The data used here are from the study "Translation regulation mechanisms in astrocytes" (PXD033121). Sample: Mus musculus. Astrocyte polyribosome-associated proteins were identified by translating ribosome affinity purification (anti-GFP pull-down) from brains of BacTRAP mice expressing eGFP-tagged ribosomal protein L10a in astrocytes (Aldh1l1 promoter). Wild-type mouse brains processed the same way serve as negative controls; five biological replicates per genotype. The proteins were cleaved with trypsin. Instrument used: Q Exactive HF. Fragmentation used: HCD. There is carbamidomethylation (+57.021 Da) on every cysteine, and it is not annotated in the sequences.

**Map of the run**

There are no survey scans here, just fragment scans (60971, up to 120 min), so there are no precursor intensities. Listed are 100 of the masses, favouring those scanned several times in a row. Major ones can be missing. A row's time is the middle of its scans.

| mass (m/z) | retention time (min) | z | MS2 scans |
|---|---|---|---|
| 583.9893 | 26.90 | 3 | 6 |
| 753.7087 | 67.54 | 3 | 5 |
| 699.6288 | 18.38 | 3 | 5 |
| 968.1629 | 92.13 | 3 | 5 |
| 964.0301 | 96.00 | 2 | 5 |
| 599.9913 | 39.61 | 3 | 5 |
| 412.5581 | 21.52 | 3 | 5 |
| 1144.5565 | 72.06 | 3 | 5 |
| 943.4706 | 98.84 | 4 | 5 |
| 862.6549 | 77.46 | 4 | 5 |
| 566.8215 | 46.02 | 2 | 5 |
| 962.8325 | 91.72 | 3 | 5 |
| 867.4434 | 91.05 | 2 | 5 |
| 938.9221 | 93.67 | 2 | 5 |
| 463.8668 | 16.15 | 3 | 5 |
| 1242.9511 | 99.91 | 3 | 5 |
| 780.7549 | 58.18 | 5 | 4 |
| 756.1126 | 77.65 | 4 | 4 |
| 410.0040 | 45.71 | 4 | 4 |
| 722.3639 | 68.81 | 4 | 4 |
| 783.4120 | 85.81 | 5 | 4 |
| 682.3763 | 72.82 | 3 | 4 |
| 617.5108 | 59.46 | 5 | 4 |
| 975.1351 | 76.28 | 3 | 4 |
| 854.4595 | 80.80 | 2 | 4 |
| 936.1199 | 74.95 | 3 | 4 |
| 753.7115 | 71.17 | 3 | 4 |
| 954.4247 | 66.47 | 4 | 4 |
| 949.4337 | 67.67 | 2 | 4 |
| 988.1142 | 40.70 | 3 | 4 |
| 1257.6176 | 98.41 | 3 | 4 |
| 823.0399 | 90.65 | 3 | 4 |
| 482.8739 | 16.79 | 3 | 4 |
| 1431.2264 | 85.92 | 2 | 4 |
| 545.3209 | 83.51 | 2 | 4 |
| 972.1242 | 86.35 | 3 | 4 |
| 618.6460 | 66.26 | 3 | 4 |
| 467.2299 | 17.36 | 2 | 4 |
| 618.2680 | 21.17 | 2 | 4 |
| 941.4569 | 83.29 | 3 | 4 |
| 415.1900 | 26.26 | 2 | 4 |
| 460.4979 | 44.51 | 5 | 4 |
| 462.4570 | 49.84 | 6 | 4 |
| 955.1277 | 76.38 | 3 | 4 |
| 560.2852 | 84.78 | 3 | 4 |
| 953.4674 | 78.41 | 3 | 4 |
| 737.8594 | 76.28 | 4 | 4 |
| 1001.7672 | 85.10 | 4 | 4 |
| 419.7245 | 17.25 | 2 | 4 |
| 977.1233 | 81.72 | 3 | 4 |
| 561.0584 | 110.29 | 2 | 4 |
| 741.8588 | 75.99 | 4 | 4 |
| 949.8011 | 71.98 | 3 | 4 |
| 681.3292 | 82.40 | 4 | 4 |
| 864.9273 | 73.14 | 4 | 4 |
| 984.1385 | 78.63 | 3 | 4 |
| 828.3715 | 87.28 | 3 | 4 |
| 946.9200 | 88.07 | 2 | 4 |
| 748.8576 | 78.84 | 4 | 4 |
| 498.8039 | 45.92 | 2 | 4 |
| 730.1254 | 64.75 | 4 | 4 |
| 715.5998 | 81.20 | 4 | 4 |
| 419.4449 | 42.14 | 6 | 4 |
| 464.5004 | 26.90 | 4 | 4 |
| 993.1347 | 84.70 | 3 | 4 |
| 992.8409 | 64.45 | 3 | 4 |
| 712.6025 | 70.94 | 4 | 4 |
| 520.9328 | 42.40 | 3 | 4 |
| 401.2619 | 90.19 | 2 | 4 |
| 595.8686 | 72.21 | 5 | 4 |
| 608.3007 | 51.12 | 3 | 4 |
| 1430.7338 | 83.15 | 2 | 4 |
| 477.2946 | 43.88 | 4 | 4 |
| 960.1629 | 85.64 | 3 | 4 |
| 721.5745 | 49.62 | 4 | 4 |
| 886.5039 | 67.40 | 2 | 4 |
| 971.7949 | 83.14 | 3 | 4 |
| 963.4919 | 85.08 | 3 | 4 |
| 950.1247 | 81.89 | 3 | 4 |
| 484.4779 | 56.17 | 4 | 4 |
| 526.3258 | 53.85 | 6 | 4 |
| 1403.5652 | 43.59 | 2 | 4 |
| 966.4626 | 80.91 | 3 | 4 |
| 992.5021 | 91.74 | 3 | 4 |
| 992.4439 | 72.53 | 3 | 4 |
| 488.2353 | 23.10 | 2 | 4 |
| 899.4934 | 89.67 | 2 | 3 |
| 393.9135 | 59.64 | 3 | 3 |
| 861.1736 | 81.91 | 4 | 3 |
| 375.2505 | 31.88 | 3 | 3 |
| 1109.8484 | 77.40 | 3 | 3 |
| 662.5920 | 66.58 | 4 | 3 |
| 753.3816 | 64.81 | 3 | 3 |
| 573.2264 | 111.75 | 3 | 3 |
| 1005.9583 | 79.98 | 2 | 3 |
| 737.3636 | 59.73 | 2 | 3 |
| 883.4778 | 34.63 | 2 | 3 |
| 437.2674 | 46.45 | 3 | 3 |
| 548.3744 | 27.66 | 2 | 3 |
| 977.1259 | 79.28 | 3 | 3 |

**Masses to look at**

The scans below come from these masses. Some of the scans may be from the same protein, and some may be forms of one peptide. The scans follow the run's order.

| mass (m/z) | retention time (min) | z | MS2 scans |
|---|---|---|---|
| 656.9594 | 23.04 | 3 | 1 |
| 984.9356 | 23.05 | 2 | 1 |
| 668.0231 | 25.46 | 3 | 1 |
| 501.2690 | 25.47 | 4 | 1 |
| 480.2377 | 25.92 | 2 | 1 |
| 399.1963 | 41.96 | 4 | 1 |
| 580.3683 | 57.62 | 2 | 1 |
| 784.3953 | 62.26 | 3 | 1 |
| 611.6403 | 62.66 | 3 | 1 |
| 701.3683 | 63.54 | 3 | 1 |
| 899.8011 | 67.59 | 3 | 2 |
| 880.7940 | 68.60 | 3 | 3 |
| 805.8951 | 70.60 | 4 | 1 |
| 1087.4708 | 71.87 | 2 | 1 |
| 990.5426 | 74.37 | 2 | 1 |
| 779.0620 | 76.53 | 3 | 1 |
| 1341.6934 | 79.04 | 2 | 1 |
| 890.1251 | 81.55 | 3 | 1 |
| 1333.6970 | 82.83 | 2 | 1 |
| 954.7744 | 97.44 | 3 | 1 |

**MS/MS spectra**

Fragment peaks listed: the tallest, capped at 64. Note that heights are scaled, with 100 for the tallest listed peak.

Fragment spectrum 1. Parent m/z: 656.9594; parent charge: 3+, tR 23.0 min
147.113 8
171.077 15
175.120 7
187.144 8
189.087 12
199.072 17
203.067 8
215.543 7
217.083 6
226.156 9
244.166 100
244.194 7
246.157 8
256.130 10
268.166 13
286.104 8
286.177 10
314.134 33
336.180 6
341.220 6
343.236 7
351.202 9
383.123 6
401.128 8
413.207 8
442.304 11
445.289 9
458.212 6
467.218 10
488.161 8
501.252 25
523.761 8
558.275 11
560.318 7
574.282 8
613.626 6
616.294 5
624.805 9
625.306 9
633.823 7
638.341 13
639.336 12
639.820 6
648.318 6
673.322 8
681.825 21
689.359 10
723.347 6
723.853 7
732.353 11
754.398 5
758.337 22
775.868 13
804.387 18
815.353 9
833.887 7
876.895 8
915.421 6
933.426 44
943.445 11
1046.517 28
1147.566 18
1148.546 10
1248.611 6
Matched peaks:
y1 175.120
a2 189.087
b2-H2O 199.072
internal-SD 203.067
b2 217.083
y2 246.157
b3-H2O 286.104
y6-H2O 2+ 336.180
b4-H2O 401.128
y4 445.289
y8-H2O 2+ 458.212
y8 2+ 467.218
b5-H2O 488.161
y9 2+ 523.761
y5 560.318
y10 2+ 574.282
y11-NH3 2+ 616.294
y11 2+ 624.805
y11 2+ isotope 625.306
y12-NH3 2+ 673.322
y12 2+ 681.825
y6 689.359
y13-H2O 2+ 723.347
y13-NH3 2+ 723.853
y13 2+ 732.353
y14 2+ 775.868
y7 804.387
y16 2+ 876.895
y8-H2O 915.421
y8 933.426
y9 1046.517
y10 1147.566
y11 1248.611
Possible peptides:
1. ESSDSTNTTIEDEDAKAR (firm, 99%)

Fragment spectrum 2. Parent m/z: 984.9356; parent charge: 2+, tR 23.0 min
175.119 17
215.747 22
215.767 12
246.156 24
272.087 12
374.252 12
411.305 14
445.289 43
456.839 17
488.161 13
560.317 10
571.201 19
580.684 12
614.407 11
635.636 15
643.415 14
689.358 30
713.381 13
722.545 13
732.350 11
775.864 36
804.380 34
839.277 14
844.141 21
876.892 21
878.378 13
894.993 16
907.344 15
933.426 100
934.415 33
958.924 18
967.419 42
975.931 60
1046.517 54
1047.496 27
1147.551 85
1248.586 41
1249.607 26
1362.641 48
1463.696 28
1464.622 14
Same neutral mass as scan 1, at another charge and at about the same time. Recurring here: that scan's y7, y8, y9, y10, y11, y13 2+, y14 2+ and y16 2+.
Matched peaks:
y1 175.119
y2 246.156
y3 374.252
y4 445.289
b5-H2O 488.161
y5 560.317
y6 689.358
y13 2+ 732.350
y14 2+ 775.864
y7 804.380
y16 2+ 876.892
y8 933.426
p-H2O 2+ 975.931
y9 1046.517
y10 1147.551
y11 1248.586
y12 1362.641
y13 1463.696
Possible peptides:
1. ESSDSTNTTIEDEDAKAR (firm, 99%)

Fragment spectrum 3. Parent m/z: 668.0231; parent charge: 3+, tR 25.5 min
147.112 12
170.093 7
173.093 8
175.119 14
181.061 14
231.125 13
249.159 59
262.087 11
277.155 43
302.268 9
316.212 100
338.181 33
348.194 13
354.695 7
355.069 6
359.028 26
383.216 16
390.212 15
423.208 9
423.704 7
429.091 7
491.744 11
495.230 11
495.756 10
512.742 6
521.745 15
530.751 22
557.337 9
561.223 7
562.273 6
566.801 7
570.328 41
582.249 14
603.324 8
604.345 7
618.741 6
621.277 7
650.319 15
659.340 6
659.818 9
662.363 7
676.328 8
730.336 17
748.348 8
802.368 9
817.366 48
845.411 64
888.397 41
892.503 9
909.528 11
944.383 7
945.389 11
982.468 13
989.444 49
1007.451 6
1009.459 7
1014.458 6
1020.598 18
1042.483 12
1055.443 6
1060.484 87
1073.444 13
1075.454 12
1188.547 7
Matched peaks:
y1 175.119
b6 2+ 354.695
b7 2+ 390.212
y6 2+ 423.208
y7 2+ 491.744
y4 562.273
b10-H2O 2+ 570.328
y5 748.348
y6 845.411
b8 892.503
y7 982.468
b9 1020.598
Possible peptides:
1. RITAHEALKHPWVCQR (firm, 99%)
Probably mixed in: YLATASTMDHAR (2+, m/z 668.82): b2 277.155, b3 348.194, y3 383.216, y6 730.336, y7 817.366, y8 888.397, y9 989.444, y10 1060.484

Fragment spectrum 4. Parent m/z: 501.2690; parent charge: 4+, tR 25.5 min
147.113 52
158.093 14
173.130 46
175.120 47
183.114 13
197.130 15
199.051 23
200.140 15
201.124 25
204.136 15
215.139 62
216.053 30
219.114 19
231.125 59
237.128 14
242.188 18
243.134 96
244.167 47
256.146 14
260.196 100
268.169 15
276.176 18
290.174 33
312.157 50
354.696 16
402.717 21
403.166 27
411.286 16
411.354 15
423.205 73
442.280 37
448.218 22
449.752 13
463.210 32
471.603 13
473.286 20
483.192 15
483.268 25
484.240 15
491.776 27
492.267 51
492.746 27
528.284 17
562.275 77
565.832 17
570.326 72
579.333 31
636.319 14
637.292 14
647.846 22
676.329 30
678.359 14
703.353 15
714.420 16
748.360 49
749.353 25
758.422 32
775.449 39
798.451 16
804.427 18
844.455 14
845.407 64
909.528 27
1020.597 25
Same neutral mass as scan 3, at another charge and at about the same time. The peaks in common include scan 3's b6 2+, b9, y1, y4, y5, y6 and y6 2+.
Matched peaks:
y1-NH3 158.093
y1 175.120
b5 2+ 290.174
b6 2+ 354.696
y6 2+ 423.205
b4 442.280
y3 463.210
y4 562.275
b10-H2O 2+ 570.326
b5 579.333
y10 2+ 647.846
y11-H2O 2+ 703.353
y5 748.360
y6 845.407
b9 1020.597
Possible peptides:
1. RITAHEALKHPWVCQR (firm, 99%)

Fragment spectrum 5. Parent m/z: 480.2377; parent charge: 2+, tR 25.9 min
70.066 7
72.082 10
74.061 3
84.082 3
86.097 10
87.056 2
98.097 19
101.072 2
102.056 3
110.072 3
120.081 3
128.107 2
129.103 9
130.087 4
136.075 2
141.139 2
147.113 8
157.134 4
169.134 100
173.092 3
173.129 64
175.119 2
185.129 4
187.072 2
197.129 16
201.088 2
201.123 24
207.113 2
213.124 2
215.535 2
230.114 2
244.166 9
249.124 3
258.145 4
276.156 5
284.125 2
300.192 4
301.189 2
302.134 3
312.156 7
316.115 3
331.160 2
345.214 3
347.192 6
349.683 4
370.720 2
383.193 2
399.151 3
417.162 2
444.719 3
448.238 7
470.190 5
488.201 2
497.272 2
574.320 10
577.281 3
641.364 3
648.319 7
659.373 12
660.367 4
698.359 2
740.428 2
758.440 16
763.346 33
Matched peaks:
a1 70.066
imm. V 72.082
imm. T 74.061
imm. K-NH3 84.082
imm. E 102.056
y1-H2O 129.103
y1-NH3 130.087
y1 147.113
a2 169.134
internal-TA 173.092
internal-DA 187.072
b2 197.129
internal-AE 201.088
y2-H2O 258.145
y2 276.156
internal-AET-H2O 284.125
internal-AET 302.134
b3 312.156
internal-DAE 316.115
y3 347.192
b4 383.193
internal-DAET 417.162
y4 448.238
y5 577.281
y6 648.319
y7 763.346
Possible peptides:
1. [Delta:H(2)C(2)]-AVDAETAEK (fair, 80%)

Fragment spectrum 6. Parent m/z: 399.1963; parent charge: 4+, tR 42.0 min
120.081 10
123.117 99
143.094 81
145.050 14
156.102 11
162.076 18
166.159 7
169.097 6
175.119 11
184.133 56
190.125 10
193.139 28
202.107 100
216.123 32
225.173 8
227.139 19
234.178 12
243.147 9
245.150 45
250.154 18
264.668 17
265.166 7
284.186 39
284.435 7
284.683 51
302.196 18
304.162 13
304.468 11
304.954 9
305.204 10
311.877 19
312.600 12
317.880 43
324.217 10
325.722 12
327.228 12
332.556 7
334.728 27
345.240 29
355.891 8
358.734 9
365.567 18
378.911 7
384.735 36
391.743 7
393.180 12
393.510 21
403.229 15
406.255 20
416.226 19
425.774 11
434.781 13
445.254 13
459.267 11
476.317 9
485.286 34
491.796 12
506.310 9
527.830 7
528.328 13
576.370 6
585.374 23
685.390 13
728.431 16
Matched peaks:
imm. F 120.081
y1 175.119
y2 304.162
y3 403.229
Possible peptides:
1. ICFYHHFSVVER (good, 90%)

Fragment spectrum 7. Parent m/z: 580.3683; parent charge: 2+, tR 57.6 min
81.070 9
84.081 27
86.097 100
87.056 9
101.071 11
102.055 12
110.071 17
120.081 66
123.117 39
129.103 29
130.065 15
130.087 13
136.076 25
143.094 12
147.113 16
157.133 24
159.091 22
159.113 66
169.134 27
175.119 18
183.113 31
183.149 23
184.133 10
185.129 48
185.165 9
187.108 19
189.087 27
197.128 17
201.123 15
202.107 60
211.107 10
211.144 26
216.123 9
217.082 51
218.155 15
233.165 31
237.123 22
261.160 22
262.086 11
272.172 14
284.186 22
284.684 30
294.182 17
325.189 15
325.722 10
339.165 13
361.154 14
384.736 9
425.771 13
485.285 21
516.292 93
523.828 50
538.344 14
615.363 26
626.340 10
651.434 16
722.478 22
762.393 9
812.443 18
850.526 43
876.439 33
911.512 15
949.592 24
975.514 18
Matched peaks:
imm. L/I 86.097
imm. Q 101.071
imm. H 110.071
y1 175.119
a2 183.149
b2 211.144
internal-PVQ 325.189
y7 2+ 425.771
y9 2+ 523.828
y4 538.344
y5 651.434
y6 722.478
y7 850.526
y8 949.592
Possible peptides:
1. IPVQALLHLR (firm, 99%)

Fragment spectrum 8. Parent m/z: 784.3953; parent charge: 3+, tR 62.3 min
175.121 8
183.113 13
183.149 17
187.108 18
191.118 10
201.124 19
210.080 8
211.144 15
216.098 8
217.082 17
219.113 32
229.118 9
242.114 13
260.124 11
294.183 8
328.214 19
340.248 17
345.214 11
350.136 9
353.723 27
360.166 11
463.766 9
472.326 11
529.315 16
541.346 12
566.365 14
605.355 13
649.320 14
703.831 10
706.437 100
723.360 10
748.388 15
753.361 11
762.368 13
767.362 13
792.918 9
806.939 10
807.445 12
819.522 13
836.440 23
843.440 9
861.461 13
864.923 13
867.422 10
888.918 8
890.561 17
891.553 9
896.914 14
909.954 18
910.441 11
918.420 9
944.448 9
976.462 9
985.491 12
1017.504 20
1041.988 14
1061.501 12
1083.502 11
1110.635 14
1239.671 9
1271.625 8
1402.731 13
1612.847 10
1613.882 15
Matched peaks:
y1 175.121
a2 191.118
b2 219.113
y6 649.320
y7 748.388
y15 2+ 792.918
y16 2+ 836.440
y17 2+ 909.954
y19 2+ 1017.504
y12 1271.625
Possible peptides:
1. FAVSQM[Oxidation]SSLLDSAHLVASSTQR (good, 90%)

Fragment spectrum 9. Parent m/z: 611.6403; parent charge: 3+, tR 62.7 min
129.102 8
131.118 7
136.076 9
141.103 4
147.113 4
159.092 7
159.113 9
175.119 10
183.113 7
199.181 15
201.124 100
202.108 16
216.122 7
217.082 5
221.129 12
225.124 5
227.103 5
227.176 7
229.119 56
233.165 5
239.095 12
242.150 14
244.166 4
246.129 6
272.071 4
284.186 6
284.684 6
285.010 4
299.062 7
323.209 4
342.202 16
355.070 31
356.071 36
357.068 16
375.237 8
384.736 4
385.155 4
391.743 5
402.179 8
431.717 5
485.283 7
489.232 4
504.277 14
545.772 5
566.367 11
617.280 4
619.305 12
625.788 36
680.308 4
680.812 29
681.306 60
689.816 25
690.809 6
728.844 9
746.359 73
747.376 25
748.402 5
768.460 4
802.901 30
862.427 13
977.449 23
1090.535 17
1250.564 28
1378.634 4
Matched peaks:
y1 175.119
internal-LI-CO 199.181
a2 201.124
internal-ES 217.082
internal-LI 227.176
b2 229.119
internal-LQ 242.150
b3 342.202
y3 375.237
internal-LQC 402.179
y7 2+ 431.717
y8 2+ 489.232
y4 504.277
y9 2+ 545.772
y10-NH3 2+ 617.280
y5 619.305
y10 2+ 625.788
y11-H2O 2+ 680.812
y11-NH3 2+ 681.306
y11 2+ 689.816
y12 2+ 746.359
y13 2+ 802.901
y7 862.427
y8 977.449
y9 1090.535
y10 1250.564
y11 1378.634
Possible peptides:
1. DLILQCLDDKDESIR (firm, 99%)

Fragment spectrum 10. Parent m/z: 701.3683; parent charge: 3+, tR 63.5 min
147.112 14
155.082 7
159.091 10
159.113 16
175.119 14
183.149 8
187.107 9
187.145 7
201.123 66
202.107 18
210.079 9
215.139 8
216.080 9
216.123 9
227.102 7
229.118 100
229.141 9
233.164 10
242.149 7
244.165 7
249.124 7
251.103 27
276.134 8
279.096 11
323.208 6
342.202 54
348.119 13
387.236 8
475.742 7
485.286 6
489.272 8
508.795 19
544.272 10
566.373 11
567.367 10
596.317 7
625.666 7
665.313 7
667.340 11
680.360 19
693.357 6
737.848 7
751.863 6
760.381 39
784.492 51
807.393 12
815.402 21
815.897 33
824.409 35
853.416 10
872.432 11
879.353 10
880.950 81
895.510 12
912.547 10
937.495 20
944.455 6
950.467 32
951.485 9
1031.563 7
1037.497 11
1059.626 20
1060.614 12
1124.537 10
Against scan 9, the neutral mass is about 269.18 Da heavier. Recurring here: scan 9's b2, b3 and y1. Moved by the same mass, divided by the ion's charge: scan 9's y9 2+ to 680.360 (y11 2+ here), y10 2+ to 760.381 (y12 2+ here), y11 2+ to 824.409 (y13 2+ here), y12 2+ to 880.950 (y14 2+ here), y13 2+ to 937.495 (y15 2+ here).
Matched peaks:
y1 175.119
a2 201.123
b2 229.118
internal-LQ 242.149
b3 342.202
y6 2+ 387.236
y8 2+ 508.795
b11 2+ 665.313
y11 2+ 680.360
y12-NH3 2+ 751.863
y12 2+ 760.381
y13-H2O 2+ 815.402
y13-NH3 2+ 815.897
y13 2+ 824.409
y14-NH3 2+ 872.432
y14 2+ 880.950
y15 2+ 937.495
Possible peptides:
1. DLILQCLDDKDESIRLR (firm, 99%)

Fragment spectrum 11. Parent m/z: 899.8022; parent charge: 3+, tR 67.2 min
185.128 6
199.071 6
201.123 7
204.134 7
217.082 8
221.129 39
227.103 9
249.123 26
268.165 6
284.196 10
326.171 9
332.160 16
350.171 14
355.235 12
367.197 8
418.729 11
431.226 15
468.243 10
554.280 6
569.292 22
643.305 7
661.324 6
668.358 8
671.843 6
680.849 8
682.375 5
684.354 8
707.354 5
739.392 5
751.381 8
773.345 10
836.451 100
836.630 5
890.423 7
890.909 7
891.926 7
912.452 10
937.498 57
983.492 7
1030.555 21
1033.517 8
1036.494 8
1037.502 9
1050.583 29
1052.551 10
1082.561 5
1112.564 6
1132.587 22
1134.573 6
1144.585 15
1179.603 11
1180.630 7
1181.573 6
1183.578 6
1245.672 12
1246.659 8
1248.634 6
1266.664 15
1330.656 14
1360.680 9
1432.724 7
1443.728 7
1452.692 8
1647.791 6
Matched peaks: -
Possible peptides: unidentified

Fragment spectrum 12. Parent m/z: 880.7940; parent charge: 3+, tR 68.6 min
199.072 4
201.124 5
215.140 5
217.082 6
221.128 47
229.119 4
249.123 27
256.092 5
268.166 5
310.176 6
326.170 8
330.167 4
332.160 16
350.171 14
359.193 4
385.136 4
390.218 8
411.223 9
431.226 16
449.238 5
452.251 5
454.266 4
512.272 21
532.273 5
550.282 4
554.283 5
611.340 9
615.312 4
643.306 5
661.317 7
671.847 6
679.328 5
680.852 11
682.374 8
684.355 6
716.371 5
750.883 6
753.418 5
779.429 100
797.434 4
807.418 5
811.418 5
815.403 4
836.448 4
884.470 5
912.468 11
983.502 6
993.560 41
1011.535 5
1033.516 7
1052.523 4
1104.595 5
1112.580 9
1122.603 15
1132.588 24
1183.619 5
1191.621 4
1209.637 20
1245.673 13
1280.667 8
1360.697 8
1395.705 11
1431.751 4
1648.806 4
Matched peaks:
internal-SE-H2O 199.072
internal-TV 201.124
internal-LT 215.140
internal-SE 217.082
a2 221.128
internal-EV 229.119
b2 249.123
internal-PAV 268.166
y2 310.176
internal-PEV 326.170
internal-VTE 330.167
b3-H2O 332.160
b3 350.171
internal-TEK 359.193
y7 2+ 390.218
y3 411.223
b4-H2O 431.226
b4 449.238
internal-KPEV 454.266
y4 512.272
b5-H2O 532.273
b5 550.282
internal-PEVID 554.283
y5 611.340
b6-H2O 661.317
b12-H2O 2+ 671.847
b6 679.328
b12 2+ 680.852
y6 682.374
b13 2+ 716.371
b14-H2O 2+ 750.883
y7 779.429
b7 807.418
b15-H2O 2+ 815.403
y9 993.560
b9 1033.516
y10-H2O 1104.595
y10 1122.603
b10 1132.588
y11-H2O 1191.621
y11 1209.637
b11 1245.673
y12 1280.667
b12 1360.697
y13 1395.705
Possible peptides:
1. TFTVTEKPEVIDASELTPAVTTYK (firm, 99%)

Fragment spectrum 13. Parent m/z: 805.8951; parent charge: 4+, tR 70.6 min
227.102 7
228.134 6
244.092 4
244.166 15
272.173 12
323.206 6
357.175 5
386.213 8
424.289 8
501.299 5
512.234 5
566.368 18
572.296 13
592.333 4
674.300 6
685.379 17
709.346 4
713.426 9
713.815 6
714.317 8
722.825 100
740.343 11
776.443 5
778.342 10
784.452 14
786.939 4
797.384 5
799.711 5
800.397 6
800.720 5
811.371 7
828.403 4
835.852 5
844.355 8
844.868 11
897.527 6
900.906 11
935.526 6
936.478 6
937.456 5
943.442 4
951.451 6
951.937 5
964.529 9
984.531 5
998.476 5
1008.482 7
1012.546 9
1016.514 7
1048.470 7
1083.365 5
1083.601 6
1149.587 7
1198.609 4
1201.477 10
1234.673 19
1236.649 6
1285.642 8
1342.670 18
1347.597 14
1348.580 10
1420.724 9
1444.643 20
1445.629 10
Matched peaks:
internal-PE 227.102
internal-IN 228.134
internal-NE 244.092
y2 244.166
internal-INE 357.175
b4 424.289
y4 501.299
internal-PEGLD 512.234
y12 2+ 674.300
y13-H2O 2+ 713.815
y13-NH3 2+ 714.317
y13 2+ 722.825
y14-H2O 2+ 778.342
y15-NH3 2+ 835.852
y15 2+ 844.355
y16 2+ 900.906
b9 935.526
y8-H2O 943.442
y27 3+ 998.476
y9 1048.470
b12 1234.673
y12 1347.597
b13 1420.724
y13 1444.643
Possible peptides:
1. KVPVPEGLDLDAWINEPPSDSESEDEKPK (good, 90%)

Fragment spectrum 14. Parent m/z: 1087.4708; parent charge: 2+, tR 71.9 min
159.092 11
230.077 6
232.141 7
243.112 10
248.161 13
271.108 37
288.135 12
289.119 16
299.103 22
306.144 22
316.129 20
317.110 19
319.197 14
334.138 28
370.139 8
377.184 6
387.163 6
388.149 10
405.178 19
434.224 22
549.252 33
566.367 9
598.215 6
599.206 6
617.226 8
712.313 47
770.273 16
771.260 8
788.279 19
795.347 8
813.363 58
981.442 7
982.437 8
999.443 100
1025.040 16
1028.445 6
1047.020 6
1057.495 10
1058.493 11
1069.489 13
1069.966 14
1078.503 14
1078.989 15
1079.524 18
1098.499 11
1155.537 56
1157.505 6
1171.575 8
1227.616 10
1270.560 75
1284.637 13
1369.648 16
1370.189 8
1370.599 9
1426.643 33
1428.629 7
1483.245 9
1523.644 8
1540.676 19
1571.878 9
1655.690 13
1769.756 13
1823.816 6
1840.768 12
Matched peaks: -
Possible peptides: unknown

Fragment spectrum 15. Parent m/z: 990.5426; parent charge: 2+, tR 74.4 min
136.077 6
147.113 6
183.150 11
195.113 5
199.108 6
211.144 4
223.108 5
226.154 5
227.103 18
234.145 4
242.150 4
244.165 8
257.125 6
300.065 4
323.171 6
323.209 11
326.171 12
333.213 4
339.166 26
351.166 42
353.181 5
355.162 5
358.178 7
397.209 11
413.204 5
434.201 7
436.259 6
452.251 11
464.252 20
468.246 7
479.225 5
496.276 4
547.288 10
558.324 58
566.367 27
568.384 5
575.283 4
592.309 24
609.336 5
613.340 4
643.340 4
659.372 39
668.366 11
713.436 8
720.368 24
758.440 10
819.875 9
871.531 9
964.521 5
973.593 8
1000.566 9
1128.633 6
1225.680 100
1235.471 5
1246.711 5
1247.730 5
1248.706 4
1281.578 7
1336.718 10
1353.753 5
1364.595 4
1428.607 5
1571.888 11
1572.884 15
Matched peaks:
y1 147.113
y3 333.213
b3-NH3 339.166
b4-NH3 452.251
y6 558.324
y7 659.372
y8 758.440
y9 871.531
y10 1000.566
Possible peptides:
1. QVQLQQPGTELVTPGASVK (tentative, 40%)

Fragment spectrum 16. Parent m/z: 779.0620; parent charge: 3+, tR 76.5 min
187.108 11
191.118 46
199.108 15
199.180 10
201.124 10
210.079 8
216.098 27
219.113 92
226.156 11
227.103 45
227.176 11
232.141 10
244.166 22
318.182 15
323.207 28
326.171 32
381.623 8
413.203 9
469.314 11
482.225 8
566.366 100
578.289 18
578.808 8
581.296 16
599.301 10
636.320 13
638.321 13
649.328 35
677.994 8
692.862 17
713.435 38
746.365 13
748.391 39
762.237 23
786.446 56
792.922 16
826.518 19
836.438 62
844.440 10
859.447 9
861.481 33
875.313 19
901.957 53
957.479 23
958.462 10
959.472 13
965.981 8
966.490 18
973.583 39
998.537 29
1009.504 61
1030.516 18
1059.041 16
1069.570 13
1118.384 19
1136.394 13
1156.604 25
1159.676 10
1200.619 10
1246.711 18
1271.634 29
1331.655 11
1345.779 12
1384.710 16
Relative to scan 8, the neutral mass is about 16.00 Da lighter. The peaks in common include that scan's b2, y6, y7, y12, y15 2+ and y16 2+. Shifted by that mass, divided by the ion's charge: scan 8's y17 2+ to 901.957, y19 2+ to 1009.504.
Matched peaks:
internal-VS 187.108
a2 191.118
internal-LL-CO 199.180
internal-SL 201.124
internal-SQ 216.098
b2 219.113
internal-LL 227.176
b3 318.182
y5 578.289
y11 2+ 578.808
y12 2+ 636.320
y6 649.328
y13 2+ 692.862
y7 748.391
y15 2+ 792.922
y16 2+ 836.438
y8-NH3 844.440
y8 861.481
y17 2+ 901.957
b19-H2O 2+ 957.479
y18 2+ 965.981
b19 2+ 966.490
y9 998.537
y19 2+ 1009.504
y20 2+ 1059.041
y10 1069.570
y11 1156.604
y12 1271.634
y13 1384.710
Possible peptides:
1. FAVSQMSSLLDSAHLVASSTQR (firm, 99%)

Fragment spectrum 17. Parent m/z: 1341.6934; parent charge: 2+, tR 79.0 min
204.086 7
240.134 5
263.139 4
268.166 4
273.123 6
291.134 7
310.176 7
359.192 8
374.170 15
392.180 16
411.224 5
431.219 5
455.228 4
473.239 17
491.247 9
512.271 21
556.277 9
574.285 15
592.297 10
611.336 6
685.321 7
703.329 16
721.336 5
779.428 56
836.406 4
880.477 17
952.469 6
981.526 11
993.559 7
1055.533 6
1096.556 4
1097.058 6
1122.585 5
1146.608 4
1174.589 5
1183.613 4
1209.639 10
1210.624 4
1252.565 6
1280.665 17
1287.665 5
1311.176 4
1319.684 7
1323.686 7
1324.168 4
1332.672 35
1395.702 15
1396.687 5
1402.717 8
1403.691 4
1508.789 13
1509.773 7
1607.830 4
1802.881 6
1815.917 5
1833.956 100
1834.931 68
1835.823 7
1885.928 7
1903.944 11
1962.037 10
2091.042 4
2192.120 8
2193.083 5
Against scan 12, this peptide measures about 42.01 Da heavier. Recurring here: that scan's y4, y5, y7, y9, y10, y11, y12 and y13. Shifted by that mass: that scan's b2 to 291.134, b3 to 392.180, b4 to 491.247, b5 to 592.297, b6 to 721.336.
Matched peaks:
a2 263.139
internal-PAV 268.166
b2-H2O 273.123
b2 291.134
y2 310.176
internal-TEK 359.192
b3-H2O 374.170
b3 392.180
y3 411.224
b4-H2O 473.239
b4 491.247
y4 512.271
b5-H2O 574.285
b5 592.297
y5 611.336
b6-H2O 703.329
b6 721.336
y7 779.428
b15-H2O 2+ 836.406
y8 880.477
b17 2+ 952.469
y18 2+ 981.526
y9 993.559
y20 2+ 1096.556
y20 2+ isotope 1097.058
y10 1122.585
b10 1174.589
y11 1209.639
y12 1280.665
b11 1287.665
p-H2O 2+ 1332.672
y13 1395.702
b12 1402.717
y14 1508.789
y15 1607.830
b16 1802.881
y17-H2O 1815.917
y17 1833.956
b17-H2O 1885.928
b17 1903.944
y18 1962.037
y20 2192.120
Possible peptides:
1. [Acetyl]-TFTVTEKPEVIDASELTPAVTTYK (good, 85%)

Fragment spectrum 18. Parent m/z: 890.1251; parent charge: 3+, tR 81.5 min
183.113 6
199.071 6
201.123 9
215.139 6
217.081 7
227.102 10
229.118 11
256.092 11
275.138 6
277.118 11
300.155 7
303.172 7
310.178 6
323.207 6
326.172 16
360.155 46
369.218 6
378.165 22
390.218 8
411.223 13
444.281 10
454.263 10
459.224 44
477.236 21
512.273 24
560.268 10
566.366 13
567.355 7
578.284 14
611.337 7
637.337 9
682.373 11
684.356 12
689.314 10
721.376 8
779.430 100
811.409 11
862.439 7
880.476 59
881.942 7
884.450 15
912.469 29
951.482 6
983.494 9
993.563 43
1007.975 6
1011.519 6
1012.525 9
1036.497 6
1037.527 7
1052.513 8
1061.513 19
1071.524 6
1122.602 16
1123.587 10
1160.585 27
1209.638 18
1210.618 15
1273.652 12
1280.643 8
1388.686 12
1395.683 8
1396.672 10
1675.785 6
Relative to scan 12, the neutral mass is about 27.99 Da heavier. Recurring here: that scan's y5, y6, y7, y7 2+, y9, y10, y11 and y13. Moved by the same mass: scan 12's b2 to 277.118, b3 to 378.165, b4 to 477.236, b5 to 578.284, b9 to 1061.513.
Matched peaks:
internal-TV-H2O 183.113
internal-SE-H2O 199.071
internal-TV 201.123
internal-LT 215.139
internal-SE 217.081
internal-PE 227.102
internal-EV 229.118
b2 277.118
internal-IDA 300.155
y2 310.178
internal-PEV 326.172
b3-H2O 360.155
b3 378.165
y7 2+ 390.218
y3 411.223
internal-KPEV 454.263
b4-H2O 459.224
b4 477.236
y4 512.273
b5-H2O 560.268
b5 578.284
y5 611.337
b11 2+ 637.337
y6 682.373
b6-H2O 689.314
y7 779.430
y8 880.476
p-NH3 3+ 884.450
y9 993.563
y19-NH3 2+ 1037.527
b9 1061.513
y10 1122.602
b10 1160.585
y11 1209.638
b11 1273.652
b12 1388.686
y13 1395.683
b15 1675.785
Possible peptides:
1. [Formyl]-TFTVTEKPEVIDASELTPAVTTYK (fair, 80%)
2. T[Formyl]FTVTEKPEVIDASELTPAVTTYK (speculative, 5%)

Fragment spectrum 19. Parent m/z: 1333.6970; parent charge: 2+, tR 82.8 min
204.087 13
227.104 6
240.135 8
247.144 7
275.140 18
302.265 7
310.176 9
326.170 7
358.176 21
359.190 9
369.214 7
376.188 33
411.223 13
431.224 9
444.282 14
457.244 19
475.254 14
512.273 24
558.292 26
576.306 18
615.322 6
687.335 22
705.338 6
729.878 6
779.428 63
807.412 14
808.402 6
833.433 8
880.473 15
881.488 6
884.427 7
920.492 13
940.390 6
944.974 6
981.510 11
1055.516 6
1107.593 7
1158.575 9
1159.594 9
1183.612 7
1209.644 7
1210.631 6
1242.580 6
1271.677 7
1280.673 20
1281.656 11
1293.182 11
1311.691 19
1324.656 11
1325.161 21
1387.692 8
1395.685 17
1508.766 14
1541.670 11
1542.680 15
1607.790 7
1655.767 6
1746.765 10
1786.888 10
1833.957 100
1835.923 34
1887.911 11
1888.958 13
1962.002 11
Against scan 12, this peptide measures about 26.02 Da heavier. The peaks in common include that scan's y2, y3, y4, y7, y11, y12 and y13. Shifted by that mass: scan 12's b2 to 275.140, b3 to 376.188, b4 to 475.254, b5 to 576.306, b6 to 705.338.
Matched peaks:
internal-PE 227.104
a2 247.144
b2 275.140
y2 310.176
internal-PEV 326.170
b3-H2O 358.176
internal-TEK 359.190
internal-TPAV 369.214
b3 376.188
y3 411.223
b4-H2O 457.244
b4 475.254
y4 512.273
b5-H2O 558.292
b5 576.306
b6-H2O 687.335
b6 705.338
y7 779.428
b7 833.433
y8 880.473
y18 2+ 981.510
y11 1209.644
b11 1271.677
y12 1280.673
p-NH3 2+ 1325.161
y13 1395.685
y14 1508.766
b16 1786.888
y17 1833.957
Possible peptides:
1. [Delta:H(2)C(2)]-TFTVTEKPEVIDASELTPAVTTYK (good, 90%)

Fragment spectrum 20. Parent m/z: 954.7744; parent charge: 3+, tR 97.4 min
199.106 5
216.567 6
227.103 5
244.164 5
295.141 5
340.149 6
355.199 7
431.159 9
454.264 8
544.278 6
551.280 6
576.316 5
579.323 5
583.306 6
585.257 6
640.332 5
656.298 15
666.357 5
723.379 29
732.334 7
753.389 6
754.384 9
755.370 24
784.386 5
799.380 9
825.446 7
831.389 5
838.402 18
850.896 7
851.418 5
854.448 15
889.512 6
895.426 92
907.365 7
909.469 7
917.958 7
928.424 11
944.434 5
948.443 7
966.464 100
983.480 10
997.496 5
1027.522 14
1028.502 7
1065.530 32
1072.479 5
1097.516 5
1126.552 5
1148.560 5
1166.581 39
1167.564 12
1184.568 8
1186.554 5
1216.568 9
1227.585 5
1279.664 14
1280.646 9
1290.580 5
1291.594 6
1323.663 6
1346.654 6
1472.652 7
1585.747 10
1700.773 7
Matched peaks:
b3 431.159
y15 2+ 850.896
y7 907.365
y22-CH4SO 2+ 1184.568
y22 2+ 1216.568
y11 1290.580
y11 isotope 1291.594
y14-H2O 1585.747
y15 1700.773
Possible peptides:
1. [Acetyl]-ICDPGLTSFEPEALGNLVEGM[Oxidation]DFHR (speculative, 35%)

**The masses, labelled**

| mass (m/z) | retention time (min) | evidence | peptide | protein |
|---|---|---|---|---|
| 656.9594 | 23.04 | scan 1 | ESSDSTNTTIEDEDAKAR | Camk2b |
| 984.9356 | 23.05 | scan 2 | ESSDSTNTTIEDEDAKAR | Camk2b |
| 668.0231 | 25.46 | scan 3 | RITAHEALKHPWVCQR | Camk2b |
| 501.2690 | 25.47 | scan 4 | RITAHEALKHPWVCQR | Camk2b |
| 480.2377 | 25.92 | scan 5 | [Delta:H(2)C(2)]-AVDAETAEK (uncertain) | spg of Streptococcus sp., a contaminant, if the peptide is right |
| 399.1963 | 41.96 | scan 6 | ICFYHHFSVVER | Ap3d1 |
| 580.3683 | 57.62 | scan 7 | IPVQALLHLR | Gnl1 |
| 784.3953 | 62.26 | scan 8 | FAVSQM[Oxidation]SSLLDSAHLVASSTQR | Ap3d1 |
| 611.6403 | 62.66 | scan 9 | DLILQCLDDKDESIR | Ap3d1 |
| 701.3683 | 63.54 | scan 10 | DLILQCLDDKDESIRLR | Ap3d1 |
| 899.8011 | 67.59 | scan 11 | no label | - |
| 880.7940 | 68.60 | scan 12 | TFTVTEKPEVIDASELTPAVTTYK | spg of Streptococcus sp., a contaminant |
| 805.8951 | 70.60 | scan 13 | KVPVPEGLDLDAWINEPPSDSESEDEKPK | Ap3d1 |
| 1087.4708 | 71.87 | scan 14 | no label | - |
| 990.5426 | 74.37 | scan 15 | QVQLQQPGTELVTPGASVK (only a guess) | - |
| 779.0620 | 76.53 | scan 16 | FAVSQMSSLLDSAHLVASSTQR | Ap3d1 |
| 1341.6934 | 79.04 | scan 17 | [Acetyl]-TFTVTEKPEVIDASELTPAVTTYK | spg of Streptococcus sp., a contaminant |
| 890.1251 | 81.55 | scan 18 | [Formyl]-TFTVTEKPEVIDASELTPAVTTYK (site uncertain) | spg of Streptococcus sp., a contaminant |
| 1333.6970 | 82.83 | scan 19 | [Delta:H(2)C(2)]-TFTVTEKPEVIDASELTPAVTTYK | spg of Streptococcus sp., a contaminant |
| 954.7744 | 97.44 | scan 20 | [Acetyl]-ICDPGLTSFEPEALGNLVEGM[Oxidation]DFHR (only a guess) | Camk2b, if the peptide is right |

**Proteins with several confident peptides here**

- Scans 1, 2, 3 and 4: 2 peptides of Calcium/calmodulin-dependent protein kinase type II subunit beta (Camk2b, P28652). These scans cover residues 260-275 and 393-410 of its 542 residues. Scan 20 may belong here too.
- Scans 6, 8, 9, 10, 13 and 16: 5 peptides of AP-3 complex subunit delta-1 (Ap3d1, O54774). These scans cover residues 343-359, 454-475, 614-642 and 1134-1145 of its 1199 residues.